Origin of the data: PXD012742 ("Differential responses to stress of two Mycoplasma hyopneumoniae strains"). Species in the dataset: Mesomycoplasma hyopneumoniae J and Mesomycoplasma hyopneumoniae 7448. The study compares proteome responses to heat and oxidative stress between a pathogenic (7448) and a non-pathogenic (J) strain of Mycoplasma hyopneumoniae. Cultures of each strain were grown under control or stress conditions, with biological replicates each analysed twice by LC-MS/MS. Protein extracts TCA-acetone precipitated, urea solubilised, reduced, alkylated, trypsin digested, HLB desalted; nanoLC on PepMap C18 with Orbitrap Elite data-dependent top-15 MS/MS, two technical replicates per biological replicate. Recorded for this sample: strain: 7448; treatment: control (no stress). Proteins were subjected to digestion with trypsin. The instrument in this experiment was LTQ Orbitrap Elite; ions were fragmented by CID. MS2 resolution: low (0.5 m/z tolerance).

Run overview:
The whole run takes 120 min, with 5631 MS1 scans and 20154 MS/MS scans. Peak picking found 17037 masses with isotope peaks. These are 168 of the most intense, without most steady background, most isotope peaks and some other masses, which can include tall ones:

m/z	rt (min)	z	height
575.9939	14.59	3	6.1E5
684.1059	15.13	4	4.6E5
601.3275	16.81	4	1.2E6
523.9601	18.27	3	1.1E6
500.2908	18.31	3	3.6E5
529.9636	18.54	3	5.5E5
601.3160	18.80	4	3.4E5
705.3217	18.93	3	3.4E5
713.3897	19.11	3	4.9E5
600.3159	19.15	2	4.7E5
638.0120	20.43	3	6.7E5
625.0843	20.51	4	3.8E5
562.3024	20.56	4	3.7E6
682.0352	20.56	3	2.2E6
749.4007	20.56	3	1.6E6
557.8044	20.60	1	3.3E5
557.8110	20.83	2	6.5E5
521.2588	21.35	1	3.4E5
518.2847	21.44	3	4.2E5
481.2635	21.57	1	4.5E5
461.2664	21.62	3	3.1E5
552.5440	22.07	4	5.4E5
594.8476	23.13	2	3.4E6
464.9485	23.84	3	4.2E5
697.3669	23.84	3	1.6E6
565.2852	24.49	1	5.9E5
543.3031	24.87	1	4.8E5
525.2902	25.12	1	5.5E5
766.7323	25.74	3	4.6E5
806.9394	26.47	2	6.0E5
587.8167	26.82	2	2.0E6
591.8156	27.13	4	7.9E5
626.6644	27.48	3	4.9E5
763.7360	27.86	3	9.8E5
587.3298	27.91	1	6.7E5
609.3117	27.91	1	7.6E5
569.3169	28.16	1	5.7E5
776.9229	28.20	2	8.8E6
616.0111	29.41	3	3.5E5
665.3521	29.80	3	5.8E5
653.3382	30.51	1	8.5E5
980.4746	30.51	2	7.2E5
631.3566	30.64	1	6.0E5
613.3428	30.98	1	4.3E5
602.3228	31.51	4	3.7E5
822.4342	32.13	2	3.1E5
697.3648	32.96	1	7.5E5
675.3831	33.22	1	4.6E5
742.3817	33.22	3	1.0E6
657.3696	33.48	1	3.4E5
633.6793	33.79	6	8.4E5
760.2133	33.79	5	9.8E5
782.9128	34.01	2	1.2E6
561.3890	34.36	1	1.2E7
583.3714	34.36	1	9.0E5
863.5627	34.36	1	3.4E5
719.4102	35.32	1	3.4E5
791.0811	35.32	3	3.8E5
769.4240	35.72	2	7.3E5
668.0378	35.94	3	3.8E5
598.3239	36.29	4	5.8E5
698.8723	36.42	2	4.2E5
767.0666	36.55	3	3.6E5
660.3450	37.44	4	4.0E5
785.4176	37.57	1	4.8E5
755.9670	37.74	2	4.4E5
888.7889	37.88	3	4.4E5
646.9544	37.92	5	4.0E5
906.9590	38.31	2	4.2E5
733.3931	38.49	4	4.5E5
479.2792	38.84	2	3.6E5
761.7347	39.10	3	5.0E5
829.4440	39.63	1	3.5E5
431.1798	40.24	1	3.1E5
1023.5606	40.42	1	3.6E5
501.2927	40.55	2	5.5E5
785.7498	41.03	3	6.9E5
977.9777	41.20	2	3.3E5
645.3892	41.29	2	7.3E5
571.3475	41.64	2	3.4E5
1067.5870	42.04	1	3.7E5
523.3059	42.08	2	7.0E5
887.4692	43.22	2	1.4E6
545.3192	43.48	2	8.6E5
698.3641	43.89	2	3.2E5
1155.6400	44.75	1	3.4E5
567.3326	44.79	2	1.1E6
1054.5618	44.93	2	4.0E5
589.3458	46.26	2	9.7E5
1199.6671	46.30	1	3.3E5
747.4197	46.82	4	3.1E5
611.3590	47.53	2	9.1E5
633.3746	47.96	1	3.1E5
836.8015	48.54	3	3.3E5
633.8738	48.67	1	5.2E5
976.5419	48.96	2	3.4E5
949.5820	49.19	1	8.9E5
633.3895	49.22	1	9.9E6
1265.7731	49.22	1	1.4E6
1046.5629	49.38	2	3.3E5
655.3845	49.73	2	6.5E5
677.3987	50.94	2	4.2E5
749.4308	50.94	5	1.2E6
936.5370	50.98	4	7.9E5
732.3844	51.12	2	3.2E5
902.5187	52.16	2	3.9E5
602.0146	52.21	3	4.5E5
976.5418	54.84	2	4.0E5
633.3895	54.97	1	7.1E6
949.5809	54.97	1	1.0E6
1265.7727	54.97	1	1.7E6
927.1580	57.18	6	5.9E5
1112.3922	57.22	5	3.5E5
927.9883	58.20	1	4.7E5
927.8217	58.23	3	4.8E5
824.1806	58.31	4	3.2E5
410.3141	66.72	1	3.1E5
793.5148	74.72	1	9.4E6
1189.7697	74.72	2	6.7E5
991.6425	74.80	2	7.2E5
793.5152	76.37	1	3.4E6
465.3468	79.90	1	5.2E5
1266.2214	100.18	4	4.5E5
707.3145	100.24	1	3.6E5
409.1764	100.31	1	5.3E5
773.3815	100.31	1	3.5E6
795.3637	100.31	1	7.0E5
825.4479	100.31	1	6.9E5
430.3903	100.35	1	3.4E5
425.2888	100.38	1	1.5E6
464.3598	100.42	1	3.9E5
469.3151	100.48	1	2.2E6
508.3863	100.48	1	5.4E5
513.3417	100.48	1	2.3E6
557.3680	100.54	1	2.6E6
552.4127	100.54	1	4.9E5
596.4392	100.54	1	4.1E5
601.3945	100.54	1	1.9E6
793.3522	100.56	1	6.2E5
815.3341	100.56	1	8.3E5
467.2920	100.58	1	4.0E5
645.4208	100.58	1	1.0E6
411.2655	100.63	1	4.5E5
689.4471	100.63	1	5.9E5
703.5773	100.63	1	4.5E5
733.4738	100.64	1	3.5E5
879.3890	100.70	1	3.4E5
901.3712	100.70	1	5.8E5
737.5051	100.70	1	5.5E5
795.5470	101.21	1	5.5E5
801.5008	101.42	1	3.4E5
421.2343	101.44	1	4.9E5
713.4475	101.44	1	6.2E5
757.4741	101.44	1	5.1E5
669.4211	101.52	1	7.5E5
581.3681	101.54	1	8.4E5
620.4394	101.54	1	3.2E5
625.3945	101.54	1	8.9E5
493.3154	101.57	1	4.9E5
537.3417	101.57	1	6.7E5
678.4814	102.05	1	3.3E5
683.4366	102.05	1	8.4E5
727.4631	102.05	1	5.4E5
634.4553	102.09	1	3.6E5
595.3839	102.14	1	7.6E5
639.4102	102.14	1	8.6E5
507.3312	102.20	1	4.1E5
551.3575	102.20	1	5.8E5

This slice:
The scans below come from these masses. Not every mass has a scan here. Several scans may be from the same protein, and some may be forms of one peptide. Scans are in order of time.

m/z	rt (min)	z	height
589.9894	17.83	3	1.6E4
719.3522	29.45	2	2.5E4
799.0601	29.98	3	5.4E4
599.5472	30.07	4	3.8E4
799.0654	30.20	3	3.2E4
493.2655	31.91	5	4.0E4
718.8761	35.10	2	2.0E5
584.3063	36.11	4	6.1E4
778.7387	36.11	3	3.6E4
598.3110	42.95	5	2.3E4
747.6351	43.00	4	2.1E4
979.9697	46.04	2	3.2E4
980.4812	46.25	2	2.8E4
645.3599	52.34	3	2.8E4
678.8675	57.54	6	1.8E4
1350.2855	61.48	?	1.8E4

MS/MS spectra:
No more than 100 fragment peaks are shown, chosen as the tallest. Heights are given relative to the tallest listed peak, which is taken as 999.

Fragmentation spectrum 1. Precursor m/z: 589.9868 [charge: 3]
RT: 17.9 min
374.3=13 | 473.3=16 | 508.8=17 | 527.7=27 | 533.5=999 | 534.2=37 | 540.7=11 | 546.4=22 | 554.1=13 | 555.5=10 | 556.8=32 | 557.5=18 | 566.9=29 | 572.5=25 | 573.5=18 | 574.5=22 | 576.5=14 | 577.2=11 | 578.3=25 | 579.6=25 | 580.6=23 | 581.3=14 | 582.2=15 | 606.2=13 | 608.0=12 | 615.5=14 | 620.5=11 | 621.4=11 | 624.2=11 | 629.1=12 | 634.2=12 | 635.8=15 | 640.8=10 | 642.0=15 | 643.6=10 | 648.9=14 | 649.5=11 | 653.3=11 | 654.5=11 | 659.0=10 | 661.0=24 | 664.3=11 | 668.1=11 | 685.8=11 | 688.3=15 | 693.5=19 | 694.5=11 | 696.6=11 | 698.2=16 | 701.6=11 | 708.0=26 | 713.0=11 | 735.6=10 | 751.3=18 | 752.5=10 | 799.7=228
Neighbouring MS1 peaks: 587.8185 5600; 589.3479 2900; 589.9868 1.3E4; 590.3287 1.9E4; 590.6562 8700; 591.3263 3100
Candidate peptides:
1. VAPNNQKPIADFVAQR (very high, 99%)
Peak labels: 533.5 y14³⁺, 799.7 y14²⁺

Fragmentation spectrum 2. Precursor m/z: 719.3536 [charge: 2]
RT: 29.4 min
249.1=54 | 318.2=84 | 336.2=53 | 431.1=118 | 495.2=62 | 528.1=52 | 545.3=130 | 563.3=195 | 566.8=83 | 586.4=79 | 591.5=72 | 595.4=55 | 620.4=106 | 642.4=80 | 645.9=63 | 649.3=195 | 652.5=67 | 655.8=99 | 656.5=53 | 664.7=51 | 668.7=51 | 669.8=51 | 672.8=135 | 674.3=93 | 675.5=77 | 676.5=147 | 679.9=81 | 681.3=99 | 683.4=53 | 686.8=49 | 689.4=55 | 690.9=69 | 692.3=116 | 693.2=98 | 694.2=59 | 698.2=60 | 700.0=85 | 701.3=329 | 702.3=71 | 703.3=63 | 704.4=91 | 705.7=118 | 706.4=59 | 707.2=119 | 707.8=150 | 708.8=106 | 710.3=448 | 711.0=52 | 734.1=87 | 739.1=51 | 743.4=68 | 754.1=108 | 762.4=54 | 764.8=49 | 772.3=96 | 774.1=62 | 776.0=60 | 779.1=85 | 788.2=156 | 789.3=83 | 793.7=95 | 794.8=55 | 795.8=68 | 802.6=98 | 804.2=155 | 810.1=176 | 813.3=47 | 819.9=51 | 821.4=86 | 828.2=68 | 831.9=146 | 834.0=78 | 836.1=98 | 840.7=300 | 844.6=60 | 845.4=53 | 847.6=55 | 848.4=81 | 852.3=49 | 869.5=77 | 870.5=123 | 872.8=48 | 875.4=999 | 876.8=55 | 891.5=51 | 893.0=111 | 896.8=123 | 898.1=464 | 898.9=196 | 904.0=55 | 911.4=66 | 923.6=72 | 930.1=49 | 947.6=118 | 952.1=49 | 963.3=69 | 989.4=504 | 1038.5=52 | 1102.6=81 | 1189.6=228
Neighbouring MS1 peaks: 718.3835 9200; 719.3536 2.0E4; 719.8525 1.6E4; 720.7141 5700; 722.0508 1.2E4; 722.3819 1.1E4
Candidate peptides:
1. TFSINPEPEFEK (very high, 99%)
Peak labels: 249.1 b2, 318.2 b3-H2O, 336.2 b3, 495.2 y8²⁺, 545.3 b5-H2O, 563.3 b5, 642.4 b6-H2O, 649.3 y5, 710.3 precursor-H2O²⁺, 772.3 b7-NH3, 875.4 y7, 989.4 y8, 1102.6 y9, 1189.6 y10

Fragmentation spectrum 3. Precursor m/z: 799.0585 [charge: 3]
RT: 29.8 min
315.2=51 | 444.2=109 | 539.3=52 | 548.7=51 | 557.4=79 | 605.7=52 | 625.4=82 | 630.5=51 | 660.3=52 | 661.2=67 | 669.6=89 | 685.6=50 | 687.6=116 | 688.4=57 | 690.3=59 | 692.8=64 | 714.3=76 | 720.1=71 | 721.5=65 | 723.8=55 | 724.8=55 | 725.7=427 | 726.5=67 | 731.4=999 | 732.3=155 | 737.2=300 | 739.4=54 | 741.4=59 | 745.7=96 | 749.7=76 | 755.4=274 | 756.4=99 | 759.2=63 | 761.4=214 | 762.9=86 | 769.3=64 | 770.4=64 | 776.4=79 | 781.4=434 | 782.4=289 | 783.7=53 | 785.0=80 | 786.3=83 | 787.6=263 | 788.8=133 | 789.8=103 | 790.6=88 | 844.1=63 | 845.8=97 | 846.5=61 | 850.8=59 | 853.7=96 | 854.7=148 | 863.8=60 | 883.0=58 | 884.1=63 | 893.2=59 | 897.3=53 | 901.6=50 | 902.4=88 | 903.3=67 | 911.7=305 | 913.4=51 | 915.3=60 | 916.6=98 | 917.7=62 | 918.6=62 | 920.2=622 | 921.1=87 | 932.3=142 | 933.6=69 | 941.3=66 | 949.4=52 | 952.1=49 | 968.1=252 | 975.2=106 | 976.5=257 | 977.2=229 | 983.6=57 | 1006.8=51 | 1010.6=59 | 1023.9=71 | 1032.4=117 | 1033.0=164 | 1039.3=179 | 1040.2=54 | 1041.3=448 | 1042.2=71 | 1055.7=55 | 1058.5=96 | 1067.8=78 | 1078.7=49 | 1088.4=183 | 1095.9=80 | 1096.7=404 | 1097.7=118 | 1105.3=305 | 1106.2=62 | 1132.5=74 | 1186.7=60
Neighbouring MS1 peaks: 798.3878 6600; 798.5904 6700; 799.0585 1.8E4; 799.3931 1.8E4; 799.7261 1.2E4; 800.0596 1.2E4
Candidate peptides:
1. SVQEIMEKLQNYKNENKGEN (very high, 99%)
Peak labels: 315.2 b3, 444.2 b4, 557.4 b5, 669.6 y11²⁺, 690.3 y6, 725.7 y12²⁺, 737.2 y18³⁺, 786.3 y7-H2O, 787.6 b13-H2O²⁺, 853.7 b14²⁺, 854.7 y14²⁺, 920.2 y15²⁺, 932.3 y8, 975.2 b16²⁺, 976.5 y16²⁺, 1039.3 b17²⁺, 1041.3 y17²⁺, 1058.5 b9, 1105.3 y18²⁺, 1186.7 b10

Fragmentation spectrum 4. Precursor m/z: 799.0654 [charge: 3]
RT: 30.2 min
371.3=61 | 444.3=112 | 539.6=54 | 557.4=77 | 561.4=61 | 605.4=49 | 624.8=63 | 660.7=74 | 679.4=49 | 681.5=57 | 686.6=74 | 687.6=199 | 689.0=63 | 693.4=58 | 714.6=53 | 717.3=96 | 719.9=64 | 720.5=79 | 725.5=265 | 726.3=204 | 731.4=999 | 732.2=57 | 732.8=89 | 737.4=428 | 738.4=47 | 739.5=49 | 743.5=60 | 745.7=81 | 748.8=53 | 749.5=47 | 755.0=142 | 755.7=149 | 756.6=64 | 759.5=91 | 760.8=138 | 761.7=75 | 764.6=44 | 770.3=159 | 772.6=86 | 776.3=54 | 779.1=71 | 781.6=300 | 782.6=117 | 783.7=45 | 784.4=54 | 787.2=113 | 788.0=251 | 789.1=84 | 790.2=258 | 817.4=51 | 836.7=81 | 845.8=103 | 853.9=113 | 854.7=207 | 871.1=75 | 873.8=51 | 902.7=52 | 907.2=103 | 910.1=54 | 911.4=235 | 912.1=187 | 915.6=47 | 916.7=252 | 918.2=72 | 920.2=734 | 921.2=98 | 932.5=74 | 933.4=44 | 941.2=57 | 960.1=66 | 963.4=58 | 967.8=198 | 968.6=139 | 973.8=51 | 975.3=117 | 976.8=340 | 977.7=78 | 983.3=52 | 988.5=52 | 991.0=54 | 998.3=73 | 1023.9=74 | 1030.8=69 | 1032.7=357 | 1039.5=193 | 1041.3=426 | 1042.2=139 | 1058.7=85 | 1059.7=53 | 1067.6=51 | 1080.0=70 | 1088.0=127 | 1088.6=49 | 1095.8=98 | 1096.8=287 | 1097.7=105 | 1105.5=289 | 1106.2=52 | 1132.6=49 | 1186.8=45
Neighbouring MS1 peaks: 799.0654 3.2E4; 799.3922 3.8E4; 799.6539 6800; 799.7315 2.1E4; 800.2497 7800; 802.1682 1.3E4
The same precursor as scan 3 and at about the same time. Shared peaks include scan 3's b17²⁺, y8, y14²⁺, y15²⁺, y16²⁺, y17²⁺, y18²⁺ and y18³⁺.
Candidate peptides:
1. SVQEIMEKLQNYKNENKGEN (very high, 99%)
Peak labels: 444.3 b4, 557.4 b5, 561.4 y5, 605.4 y10²⁺, 726.3 y12²⁺, 732.8 b12²⁺, 737.4 y18³⁺, 770.3 y19³⁺, 790.2 y13²⁺, 817.4 b7, 854.7 y14²⁺, 920.2 y15²⁺, 932.5 y8, 933.4 y8 isotope, 975.3 b16²⁺, 976.8 y16²⁺, 1039.5 b17²⁺, 1041.3 y17²⁺, 1058.7 b9 or b18-H2O²⁺, 1105.5 y18²⁺

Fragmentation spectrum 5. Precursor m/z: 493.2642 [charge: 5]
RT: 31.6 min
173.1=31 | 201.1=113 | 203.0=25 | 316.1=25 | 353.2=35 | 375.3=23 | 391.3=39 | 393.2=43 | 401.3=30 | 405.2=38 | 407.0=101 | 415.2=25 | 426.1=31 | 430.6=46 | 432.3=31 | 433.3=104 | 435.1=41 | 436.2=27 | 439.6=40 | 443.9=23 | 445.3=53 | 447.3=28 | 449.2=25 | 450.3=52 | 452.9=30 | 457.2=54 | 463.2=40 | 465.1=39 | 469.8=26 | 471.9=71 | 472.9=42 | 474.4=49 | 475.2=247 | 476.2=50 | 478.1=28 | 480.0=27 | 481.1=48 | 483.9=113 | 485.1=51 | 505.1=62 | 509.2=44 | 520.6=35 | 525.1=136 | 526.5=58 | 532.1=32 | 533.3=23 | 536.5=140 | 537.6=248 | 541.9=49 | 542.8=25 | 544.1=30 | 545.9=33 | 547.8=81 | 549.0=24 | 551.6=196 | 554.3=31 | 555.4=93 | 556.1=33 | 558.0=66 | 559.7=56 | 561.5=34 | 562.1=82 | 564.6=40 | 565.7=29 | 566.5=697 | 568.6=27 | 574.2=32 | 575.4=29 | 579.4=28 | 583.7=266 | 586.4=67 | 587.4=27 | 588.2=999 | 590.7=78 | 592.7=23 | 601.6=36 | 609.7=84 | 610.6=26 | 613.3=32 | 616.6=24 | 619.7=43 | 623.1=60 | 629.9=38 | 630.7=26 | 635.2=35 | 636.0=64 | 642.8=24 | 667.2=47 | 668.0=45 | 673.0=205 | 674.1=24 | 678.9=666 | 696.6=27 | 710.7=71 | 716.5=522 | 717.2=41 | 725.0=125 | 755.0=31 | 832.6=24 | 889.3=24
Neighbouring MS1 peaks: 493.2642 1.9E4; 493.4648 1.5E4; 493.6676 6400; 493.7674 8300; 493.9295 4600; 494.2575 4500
Candidate peptides:
1. ISDIEKLSQDDFENIKNLGRK (high, 95%)
Peak labels: 201.1 b2, 316.1 b3, 407.0 y10³⁺, 483.9 y12³⁺, 536.5 y9²⁺, 555.4 y14³⁺, 609.7 y10²⁺, 678.9 y17³⁺, 716.5 y18³⁺, 725.0 y12²⁺

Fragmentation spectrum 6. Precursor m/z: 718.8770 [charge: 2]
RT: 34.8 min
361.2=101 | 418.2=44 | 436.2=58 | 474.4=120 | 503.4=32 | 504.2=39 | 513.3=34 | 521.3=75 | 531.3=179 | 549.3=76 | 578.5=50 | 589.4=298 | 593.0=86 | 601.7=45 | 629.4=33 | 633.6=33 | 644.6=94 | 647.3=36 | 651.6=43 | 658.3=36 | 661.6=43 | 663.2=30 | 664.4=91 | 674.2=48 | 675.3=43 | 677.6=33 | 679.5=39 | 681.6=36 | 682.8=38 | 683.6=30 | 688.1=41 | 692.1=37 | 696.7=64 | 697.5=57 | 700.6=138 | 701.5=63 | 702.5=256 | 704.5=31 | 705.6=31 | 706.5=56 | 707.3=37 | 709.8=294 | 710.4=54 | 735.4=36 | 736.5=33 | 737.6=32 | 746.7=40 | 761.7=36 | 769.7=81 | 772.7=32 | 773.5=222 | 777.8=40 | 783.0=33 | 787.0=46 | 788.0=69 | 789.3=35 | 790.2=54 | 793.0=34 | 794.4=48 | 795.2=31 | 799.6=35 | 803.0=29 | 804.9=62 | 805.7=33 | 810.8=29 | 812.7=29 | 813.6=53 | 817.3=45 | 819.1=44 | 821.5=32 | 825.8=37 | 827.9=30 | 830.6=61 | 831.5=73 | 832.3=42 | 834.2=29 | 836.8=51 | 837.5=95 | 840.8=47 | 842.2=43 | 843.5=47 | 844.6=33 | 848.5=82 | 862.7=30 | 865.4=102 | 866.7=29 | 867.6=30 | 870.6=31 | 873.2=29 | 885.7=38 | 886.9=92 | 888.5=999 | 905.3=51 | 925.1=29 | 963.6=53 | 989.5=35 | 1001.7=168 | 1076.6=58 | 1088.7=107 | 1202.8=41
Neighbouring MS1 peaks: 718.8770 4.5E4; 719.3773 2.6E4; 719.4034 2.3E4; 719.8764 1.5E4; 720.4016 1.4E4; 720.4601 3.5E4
Candidate peptides:
1. FSNSIDALDLSVR (very high, 99%)
Peak labels: 361.2 y3, 418.2 b4-H2O, 436.2 b4, 474.4 y4, 521.3 a5, 531.3 b5-H2O, 549.3 b5, 589.4 y5, 593.0 y11-H2O²⁺, 664.4 b6, 702.5 y6, 709.8 precursor-H2O²⁺, 735.4 b7, 773.5 y7, 830.6 b8-H2O, 831.5 b8-NH3, 848.5 b8, 888.5 y8, 963.6 b9, 1001.7 y9, 1076.6 b10, 1088.7 y10, 1202.8 y11

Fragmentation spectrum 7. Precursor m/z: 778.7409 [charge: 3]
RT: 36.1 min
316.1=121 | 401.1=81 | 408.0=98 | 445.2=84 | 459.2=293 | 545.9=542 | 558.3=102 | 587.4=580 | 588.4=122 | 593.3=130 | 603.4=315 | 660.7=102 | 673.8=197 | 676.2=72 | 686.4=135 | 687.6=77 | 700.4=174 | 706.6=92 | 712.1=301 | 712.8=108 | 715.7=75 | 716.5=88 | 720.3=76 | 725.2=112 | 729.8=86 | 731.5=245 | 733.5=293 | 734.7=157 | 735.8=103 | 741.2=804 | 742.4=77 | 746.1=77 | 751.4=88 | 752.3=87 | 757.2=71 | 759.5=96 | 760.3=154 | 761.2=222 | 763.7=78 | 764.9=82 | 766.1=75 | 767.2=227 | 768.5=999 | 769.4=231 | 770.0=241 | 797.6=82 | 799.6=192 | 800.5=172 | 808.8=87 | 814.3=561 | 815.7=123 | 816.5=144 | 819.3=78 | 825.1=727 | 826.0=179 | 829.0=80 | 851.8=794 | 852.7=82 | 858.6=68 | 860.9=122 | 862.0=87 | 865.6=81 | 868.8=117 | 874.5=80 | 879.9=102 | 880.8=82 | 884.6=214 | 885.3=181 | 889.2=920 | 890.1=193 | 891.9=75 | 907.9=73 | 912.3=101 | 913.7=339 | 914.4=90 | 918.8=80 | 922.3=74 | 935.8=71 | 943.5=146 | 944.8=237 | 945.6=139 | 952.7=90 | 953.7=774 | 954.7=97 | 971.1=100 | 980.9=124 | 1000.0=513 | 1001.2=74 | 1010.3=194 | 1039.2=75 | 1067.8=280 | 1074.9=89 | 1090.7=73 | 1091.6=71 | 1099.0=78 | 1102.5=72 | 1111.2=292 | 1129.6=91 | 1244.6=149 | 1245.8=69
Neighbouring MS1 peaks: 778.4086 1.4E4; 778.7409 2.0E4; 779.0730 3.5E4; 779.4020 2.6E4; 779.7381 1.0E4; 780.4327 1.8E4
Compared with scan 5, this peptide measures about 128.08 Da lighter. Shared peaks include scan 5's b3. Moved by the same mass, divided by the ion's charge: scan 5's y10²⁺ to 545.9 (y9²⁺ here), y12²⁺ to 660.7 (y11²⁺ here).
Candidate peptides:
1. ISDIEKLSQDDFENIKNLGR (very high, 99%)
Peak labels: 316.1 b3, 459.2 y4, 545.9 y9²⁺, 558.3 b5, 587.4 y5, 588.4 y5 isotope, 603.4 y10²⁺, 660.7 y11²⁺, 686.4 b6, 687.6 b6 isotope, 700.4 y6, 712.1 y18³⁺, 725.2 y12²⁺, 741.2 y19³⁺, 768.5 y13²⁺, 799.6 b7, 814.3 y7, 825.1 y14²⁺, 874.5 b15²⁺, 889.2 y15²⁺, 943.5 y8, 953.7 y16²⁺, 1010.3 y17²⁺, 1067.8 y18²⁺, 1090.7 y9, 1111.2 y19²⁺, 1129.6 b10, 1244.6 b11, 1245.8 b11 isotope

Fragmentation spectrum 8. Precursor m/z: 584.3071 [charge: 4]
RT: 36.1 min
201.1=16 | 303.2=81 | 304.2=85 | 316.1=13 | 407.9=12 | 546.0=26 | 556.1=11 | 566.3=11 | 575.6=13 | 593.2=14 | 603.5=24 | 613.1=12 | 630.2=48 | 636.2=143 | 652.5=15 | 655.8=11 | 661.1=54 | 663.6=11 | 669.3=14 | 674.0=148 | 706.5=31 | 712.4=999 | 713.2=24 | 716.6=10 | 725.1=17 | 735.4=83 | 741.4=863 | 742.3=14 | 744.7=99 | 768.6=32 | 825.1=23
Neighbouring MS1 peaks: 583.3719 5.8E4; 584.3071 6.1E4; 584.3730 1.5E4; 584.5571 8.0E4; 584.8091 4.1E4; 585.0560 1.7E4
The same neutral mass as scan 7, at another charge and at about the same time. Recurring here: that scan's y9²⁺, y10²⁺, y11²⁺, y13²⁺, y14²⁺, y18³⁺ and y19³⁺.
Candidate peptides:
1. ISDIEKLSQDDFENIKNLGR (very high, 99%)
Peak labels: 546.0 y9²⁺, 603.5 y10²⁺, 636.2 y16³⁺, 661.1 y11²⁺, 674.0 y17³⁺, 712.4 y18³⁺, 735.4 y19-H2O³⁺ or y19-NH3³⁺, 741.4 y19³⁺, 768.6 y13²⁺, 825.1 y14²⁺

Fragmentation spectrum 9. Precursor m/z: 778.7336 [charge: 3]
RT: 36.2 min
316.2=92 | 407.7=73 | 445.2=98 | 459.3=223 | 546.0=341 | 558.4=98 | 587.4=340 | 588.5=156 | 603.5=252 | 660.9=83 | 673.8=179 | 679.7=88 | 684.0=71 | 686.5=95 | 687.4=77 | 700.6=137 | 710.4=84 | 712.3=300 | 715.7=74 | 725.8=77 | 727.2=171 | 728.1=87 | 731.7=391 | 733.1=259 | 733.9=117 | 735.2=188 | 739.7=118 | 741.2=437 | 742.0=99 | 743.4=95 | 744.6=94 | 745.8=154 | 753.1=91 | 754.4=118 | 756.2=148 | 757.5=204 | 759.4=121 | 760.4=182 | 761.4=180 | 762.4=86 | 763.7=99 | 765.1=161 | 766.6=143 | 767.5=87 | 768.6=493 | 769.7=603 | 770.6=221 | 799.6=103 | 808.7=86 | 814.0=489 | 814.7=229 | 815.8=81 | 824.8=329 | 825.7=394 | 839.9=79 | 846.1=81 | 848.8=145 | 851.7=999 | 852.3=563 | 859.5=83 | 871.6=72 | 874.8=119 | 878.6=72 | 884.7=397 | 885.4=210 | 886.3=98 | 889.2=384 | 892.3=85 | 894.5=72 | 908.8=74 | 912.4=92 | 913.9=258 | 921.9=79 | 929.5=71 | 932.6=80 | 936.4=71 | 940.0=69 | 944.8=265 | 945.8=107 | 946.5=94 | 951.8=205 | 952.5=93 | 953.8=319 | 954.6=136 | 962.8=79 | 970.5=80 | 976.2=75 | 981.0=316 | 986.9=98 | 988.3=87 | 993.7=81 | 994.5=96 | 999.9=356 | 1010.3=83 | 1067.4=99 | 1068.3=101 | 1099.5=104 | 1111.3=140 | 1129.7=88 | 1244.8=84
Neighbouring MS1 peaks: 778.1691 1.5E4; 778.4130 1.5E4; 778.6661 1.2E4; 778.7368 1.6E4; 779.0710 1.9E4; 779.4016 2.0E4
Same neutral mass as scan 8, in a different charge state and at about the same time. The peaks in common include that scan's y9²⁺, y10²⁺, y11²⁺, y13²⁺, y14²⁺, y18³⁺ and y19³⁺.
Candidate peptides:
1. ISDIEKLSQDDFENIKNLGR (very high, 99%)
Peak labels: 316.2 b3, 407.7 y7²⁺, 459.3 y4, 546.0 y9²⁺, 558.4 b5, 587.4 y5, 588.5 y5 isotope, 603.5 y10²⁺, 660.9 y11²⁺, 686.5 b6, 700.6 y6, 712.3 y18³⁺, 741.2 y19³⁺, 768.6 y13²⁺, 799.6 b7, 824.8 y14²⁺, 874.8 b15²⁺, 889.2 y15²⁺, 929.5 b16-H2O²⁺, 953.8 y16²⁺, 1010.3 y17²⁺, 1111.3 y19²⁺, 1129.7 b10

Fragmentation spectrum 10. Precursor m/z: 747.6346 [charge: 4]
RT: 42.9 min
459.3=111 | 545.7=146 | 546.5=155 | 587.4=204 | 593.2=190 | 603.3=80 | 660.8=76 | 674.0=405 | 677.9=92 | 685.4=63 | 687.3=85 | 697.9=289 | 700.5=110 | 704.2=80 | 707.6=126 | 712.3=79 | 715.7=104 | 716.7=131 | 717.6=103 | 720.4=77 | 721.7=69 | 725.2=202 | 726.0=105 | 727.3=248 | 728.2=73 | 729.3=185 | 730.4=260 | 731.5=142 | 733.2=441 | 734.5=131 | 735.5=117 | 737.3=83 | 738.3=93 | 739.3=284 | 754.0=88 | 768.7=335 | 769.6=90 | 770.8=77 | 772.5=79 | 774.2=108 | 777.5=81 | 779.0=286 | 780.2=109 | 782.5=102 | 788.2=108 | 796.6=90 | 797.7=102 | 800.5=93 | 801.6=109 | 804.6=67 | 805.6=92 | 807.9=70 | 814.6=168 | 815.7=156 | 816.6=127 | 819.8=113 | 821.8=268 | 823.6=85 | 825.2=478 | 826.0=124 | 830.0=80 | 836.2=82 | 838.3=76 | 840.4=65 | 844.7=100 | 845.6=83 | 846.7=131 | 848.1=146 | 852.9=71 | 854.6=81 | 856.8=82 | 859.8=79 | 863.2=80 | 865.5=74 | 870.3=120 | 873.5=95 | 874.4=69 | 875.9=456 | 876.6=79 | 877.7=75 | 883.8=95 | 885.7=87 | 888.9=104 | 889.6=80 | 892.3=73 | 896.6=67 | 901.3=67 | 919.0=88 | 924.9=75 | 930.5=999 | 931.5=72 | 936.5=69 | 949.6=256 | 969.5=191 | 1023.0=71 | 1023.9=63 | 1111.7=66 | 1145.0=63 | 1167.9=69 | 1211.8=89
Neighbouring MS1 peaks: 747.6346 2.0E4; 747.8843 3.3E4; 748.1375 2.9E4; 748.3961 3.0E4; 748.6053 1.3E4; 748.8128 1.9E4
Against scan 7, the neutral mass is about 653.31 Da heavier. Shared peaks include that scan's y4, y5, y6, y7, y12²⁺, y13²⁺ and y14²⁺. Shifted by that mass: that scan's b3 to 969.5 (b8 here), b5 to 1211.8 (b10 here).
Candidate peptides:
1. AQYYKISDIEKLSQDDFENIKNLGR (very high, 99%)
Peak labels: 459.3 y4, 587.4 y5, 674.0 y17³⁺, 700.5 y6, 725.2 y12²⁺, 727.3 b12²⁺, 768.7 y13²⁺, 796.6 y7-H2O, 814.6 y7, 825.2 y14²⁺, 854.6 b7, 875.9 y22³⁺, 930.5 y23³⁺, 949.6 b16²⁺, 969.5 b8, 1023.0 b17²⁺, 1167.9 y20²⁺, 1211.8 b10

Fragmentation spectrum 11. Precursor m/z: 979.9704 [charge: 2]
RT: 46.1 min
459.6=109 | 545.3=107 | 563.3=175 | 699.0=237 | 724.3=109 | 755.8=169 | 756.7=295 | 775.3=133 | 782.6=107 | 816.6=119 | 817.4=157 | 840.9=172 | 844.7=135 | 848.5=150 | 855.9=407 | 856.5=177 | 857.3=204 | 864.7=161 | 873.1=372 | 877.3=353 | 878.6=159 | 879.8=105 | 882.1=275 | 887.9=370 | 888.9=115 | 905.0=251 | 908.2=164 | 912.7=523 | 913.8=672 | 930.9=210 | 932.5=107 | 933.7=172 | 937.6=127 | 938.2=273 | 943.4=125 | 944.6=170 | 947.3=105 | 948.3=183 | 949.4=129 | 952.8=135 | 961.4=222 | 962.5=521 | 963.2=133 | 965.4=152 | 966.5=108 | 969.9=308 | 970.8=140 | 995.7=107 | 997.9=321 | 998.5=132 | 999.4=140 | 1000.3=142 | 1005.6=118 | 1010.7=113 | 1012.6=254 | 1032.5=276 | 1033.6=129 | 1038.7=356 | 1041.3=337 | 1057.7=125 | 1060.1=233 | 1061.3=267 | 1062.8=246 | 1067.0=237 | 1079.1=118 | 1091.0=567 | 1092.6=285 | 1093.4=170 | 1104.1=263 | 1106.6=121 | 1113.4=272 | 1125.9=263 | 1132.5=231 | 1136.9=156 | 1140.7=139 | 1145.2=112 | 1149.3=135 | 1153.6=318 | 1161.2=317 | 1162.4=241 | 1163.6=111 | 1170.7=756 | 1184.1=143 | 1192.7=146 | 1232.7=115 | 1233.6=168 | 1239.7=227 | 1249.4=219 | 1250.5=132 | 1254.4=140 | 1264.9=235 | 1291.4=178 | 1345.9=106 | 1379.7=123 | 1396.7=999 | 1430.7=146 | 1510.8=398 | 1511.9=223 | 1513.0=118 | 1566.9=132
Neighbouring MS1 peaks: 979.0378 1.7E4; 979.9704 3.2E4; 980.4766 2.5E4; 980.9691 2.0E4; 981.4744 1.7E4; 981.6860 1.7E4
Compared with scan 2, this peptide measures about 521.23 Da heavier. The peaks in common include scan 2's b5. Moved by the same mass: scan 2's y5 to 1170.7 (y9 here), y7 to 1396.7 (y11 here), y8 to 1510.8 (y12 here).
Candidate peptides:
1. TFSINPEPEFEKM[+15.9949]FLN (very high, 99%)
Peak labels: 545.3 b5-H2O, 563.3 b5, 699.0 y11²⁺, 855.9 y14²⁺, 944.6 y7, 998.5 b9-NH3, 1170.7 y9, 1396.7 y11, 1510.8 y12, 1511.9 y12 isotope, 1566.9 b13

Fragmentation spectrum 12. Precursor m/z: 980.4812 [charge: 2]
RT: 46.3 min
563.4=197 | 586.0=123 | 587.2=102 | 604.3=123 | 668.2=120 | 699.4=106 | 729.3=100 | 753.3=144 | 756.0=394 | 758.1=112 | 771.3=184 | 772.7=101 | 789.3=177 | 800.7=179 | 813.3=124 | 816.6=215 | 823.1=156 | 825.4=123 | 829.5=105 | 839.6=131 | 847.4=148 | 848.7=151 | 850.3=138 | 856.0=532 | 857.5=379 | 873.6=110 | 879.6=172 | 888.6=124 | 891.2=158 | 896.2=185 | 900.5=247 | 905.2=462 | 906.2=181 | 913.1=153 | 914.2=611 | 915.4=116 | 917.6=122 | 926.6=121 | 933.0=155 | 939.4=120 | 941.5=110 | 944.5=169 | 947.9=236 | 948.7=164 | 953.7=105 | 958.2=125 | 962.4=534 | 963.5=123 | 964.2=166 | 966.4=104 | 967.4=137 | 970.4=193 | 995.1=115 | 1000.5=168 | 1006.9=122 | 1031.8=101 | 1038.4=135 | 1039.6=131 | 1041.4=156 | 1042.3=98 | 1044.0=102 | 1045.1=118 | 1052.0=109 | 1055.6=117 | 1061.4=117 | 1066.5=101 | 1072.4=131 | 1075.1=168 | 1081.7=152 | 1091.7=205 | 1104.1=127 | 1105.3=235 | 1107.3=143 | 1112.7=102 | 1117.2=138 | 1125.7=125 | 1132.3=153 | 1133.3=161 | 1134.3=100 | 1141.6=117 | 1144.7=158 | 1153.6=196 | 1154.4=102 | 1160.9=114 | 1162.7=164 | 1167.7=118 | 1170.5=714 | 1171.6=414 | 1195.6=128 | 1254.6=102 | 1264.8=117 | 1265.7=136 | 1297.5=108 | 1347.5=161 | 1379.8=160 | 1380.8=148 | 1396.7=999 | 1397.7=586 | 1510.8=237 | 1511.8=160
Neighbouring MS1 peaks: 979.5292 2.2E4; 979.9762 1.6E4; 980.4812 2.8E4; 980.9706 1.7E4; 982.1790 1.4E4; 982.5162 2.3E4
Candidate peptides:
1. TFSINPEPEFEKM[+15.9949]FLN isolated at M+1 (very high, 99%)
Peak labels: 563.4 b5, 586.0 y9²⁺, 756.0 y12²⁺, 856.0 y14²⁺, 857.5 b14²⁺, 914.2 b15²⁺, 926.6 y7-H2O, 944.5 y7, 1055.6 y8-H2O, 1153.6 y9-NH3, 1170.5 y9, 1171.6 y9 isotope, 1396.7 y11, 1397.7 y11 isotope, 1510.8 y12, 1511.8 y12 isotope

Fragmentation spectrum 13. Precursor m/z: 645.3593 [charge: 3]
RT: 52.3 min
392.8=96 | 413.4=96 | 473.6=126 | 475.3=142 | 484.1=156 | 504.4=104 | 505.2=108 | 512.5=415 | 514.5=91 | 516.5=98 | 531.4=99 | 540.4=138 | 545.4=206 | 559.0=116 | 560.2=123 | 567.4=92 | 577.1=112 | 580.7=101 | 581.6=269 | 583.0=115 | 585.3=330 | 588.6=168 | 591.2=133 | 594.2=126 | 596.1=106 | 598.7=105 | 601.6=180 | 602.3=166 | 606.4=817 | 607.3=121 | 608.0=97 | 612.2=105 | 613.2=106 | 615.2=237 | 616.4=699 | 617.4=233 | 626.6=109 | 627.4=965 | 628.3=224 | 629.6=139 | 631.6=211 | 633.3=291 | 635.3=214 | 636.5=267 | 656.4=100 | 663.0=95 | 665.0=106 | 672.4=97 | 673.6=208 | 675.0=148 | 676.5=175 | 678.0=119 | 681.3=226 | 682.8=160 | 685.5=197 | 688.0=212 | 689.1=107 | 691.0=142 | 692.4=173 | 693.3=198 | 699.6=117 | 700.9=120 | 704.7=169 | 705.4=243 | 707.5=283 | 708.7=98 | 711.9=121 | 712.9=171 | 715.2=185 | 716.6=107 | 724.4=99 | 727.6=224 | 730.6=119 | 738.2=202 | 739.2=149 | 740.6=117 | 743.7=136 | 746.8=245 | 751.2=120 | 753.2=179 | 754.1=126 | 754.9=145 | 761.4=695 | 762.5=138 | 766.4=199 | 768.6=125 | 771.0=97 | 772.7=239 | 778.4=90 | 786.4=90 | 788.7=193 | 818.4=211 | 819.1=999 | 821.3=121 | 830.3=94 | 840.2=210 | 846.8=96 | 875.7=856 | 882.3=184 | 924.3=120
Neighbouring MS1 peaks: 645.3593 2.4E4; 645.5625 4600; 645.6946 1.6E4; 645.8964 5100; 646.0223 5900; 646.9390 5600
Candidate peptides:
1. SPLDFLVTDKLVPNFTK (very high, 99%)
Peak labels: 559.0 b10²⁺, 606.4 y5, 607.3 y5 isotope, 616.4 y16³⁺, 631.6 y11²⁺, 665.0 b12²⁺, 705.4 y6, 761.4 y13²⁺, 818.4 y7, 819.1 y14²⁺, 875.7 y15²⁺

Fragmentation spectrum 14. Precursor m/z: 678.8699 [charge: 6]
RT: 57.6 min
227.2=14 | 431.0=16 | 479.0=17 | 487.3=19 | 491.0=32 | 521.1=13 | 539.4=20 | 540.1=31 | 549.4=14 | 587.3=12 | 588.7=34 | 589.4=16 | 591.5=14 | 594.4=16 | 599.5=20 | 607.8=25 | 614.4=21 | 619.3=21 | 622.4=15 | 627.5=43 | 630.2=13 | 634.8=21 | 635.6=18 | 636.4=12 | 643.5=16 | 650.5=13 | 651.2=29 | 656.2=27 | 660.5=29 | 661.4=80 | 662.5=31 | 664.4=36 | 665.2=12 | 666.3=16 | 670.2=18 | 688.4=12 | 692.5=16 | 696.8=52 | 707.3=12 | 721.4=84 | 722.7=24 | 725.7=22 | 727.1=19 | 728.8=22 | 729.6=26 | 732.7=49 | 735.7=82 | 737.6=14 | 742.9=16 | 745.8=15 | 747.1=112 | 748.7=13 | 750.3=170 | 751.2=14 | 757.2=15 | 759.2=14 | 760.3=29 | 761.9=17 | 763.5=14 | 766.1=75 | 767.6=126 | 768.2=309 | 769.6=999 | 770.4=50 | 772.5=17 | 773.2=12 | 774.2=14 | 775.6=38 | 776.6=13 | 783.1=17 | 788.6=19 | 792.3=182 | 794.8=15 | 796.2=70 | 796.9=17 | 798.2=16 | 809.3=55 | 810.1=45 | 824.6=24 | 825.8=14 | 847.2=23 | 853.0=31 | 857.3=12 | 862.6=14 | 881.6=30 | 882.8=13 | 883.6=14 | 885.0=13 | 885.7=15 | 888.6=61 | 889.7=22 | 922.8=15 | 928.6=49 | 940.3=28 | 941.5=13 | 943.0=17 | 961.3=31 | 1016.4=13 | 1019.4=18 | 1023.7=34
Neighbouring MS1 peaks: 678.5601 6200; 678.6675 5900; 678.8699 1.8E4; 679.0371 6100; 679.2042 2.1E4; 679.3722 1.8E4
Candidate peptides:
1. ILIAHLNLLADVENLNKFSADFFGDQEIKEEPIRR (high, 95%)
Peak labels: 661.4 b6, 662.5 b6 isotope, 735.7 y12²⁺, 775.6 b7, 776.6 b7 isotope, 888.6 b8, 889.7 b8 isotope

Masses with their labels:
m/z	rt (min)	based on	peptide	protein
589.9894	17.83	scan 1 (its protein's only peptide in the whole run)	VAPNNQKPIADFVAQR	azoR (rests on one peptide)
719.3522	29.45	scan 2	TFSINPEPEFEK	deoA
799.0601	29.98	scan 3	SVQEIMEKLQNYKNENKGEN	rpoA
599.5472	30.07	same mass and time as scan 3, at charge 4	SVQEIMEKLQNYKNENKGEN	rpoA
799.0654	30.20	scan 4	SVQEIMEKLQNYKNENKGEN	rpoA
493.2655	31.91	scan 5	ISDIEKLSQDDFENIKNLGRK	rpoA
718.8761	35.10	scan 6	FSNSIDALDLSVR	rpoA
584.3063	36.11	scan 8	ISDIEKLSQDDFENIKNLGR	rpoA
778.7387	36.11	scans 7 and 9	ISDIEKLSQDDFENIKNLGR	rpoA
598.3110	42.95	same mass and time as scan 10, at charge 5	AQYYKISDIEKLSQDDFENIKNLGR	rpoA
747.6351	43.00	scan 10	AQYYKISDIEKLSQDDFENIKNLGR	rpoA
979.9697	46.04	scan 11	TFSINPEPEFEKM[+15.9949]FLN	deoA
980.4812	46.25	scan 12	TFSINPEPEFEKM[+15.9949]FLN isolated at M+1	deoA
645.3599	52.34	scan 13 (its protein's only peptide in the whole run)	SPLDFLVTDKLVPNFTK	DUF31 domain-containing protein (Q4A8M7) (rests on one peptide)
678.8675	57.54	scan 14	ILIAHLNLLADVENLNKFSADFFGDQEIKEEPIRR	rpoA
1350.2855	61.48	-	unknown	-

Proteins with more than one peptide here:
- Scans 2, 11 and 12: 2 peptides of Thymidine phosphorylase (deoA, Q4A8S9). These scans cover residues 412-427 of its 427 residues.
- Scans 3, 4, 5, 6, 7, 8, 9, 10 and 14: 6 peptides of DNA-directed RNA polymerase subunit alpha (rpoA, Q4A8J7). These scans cover residues 232-279 and 287-332 of its 332 residues.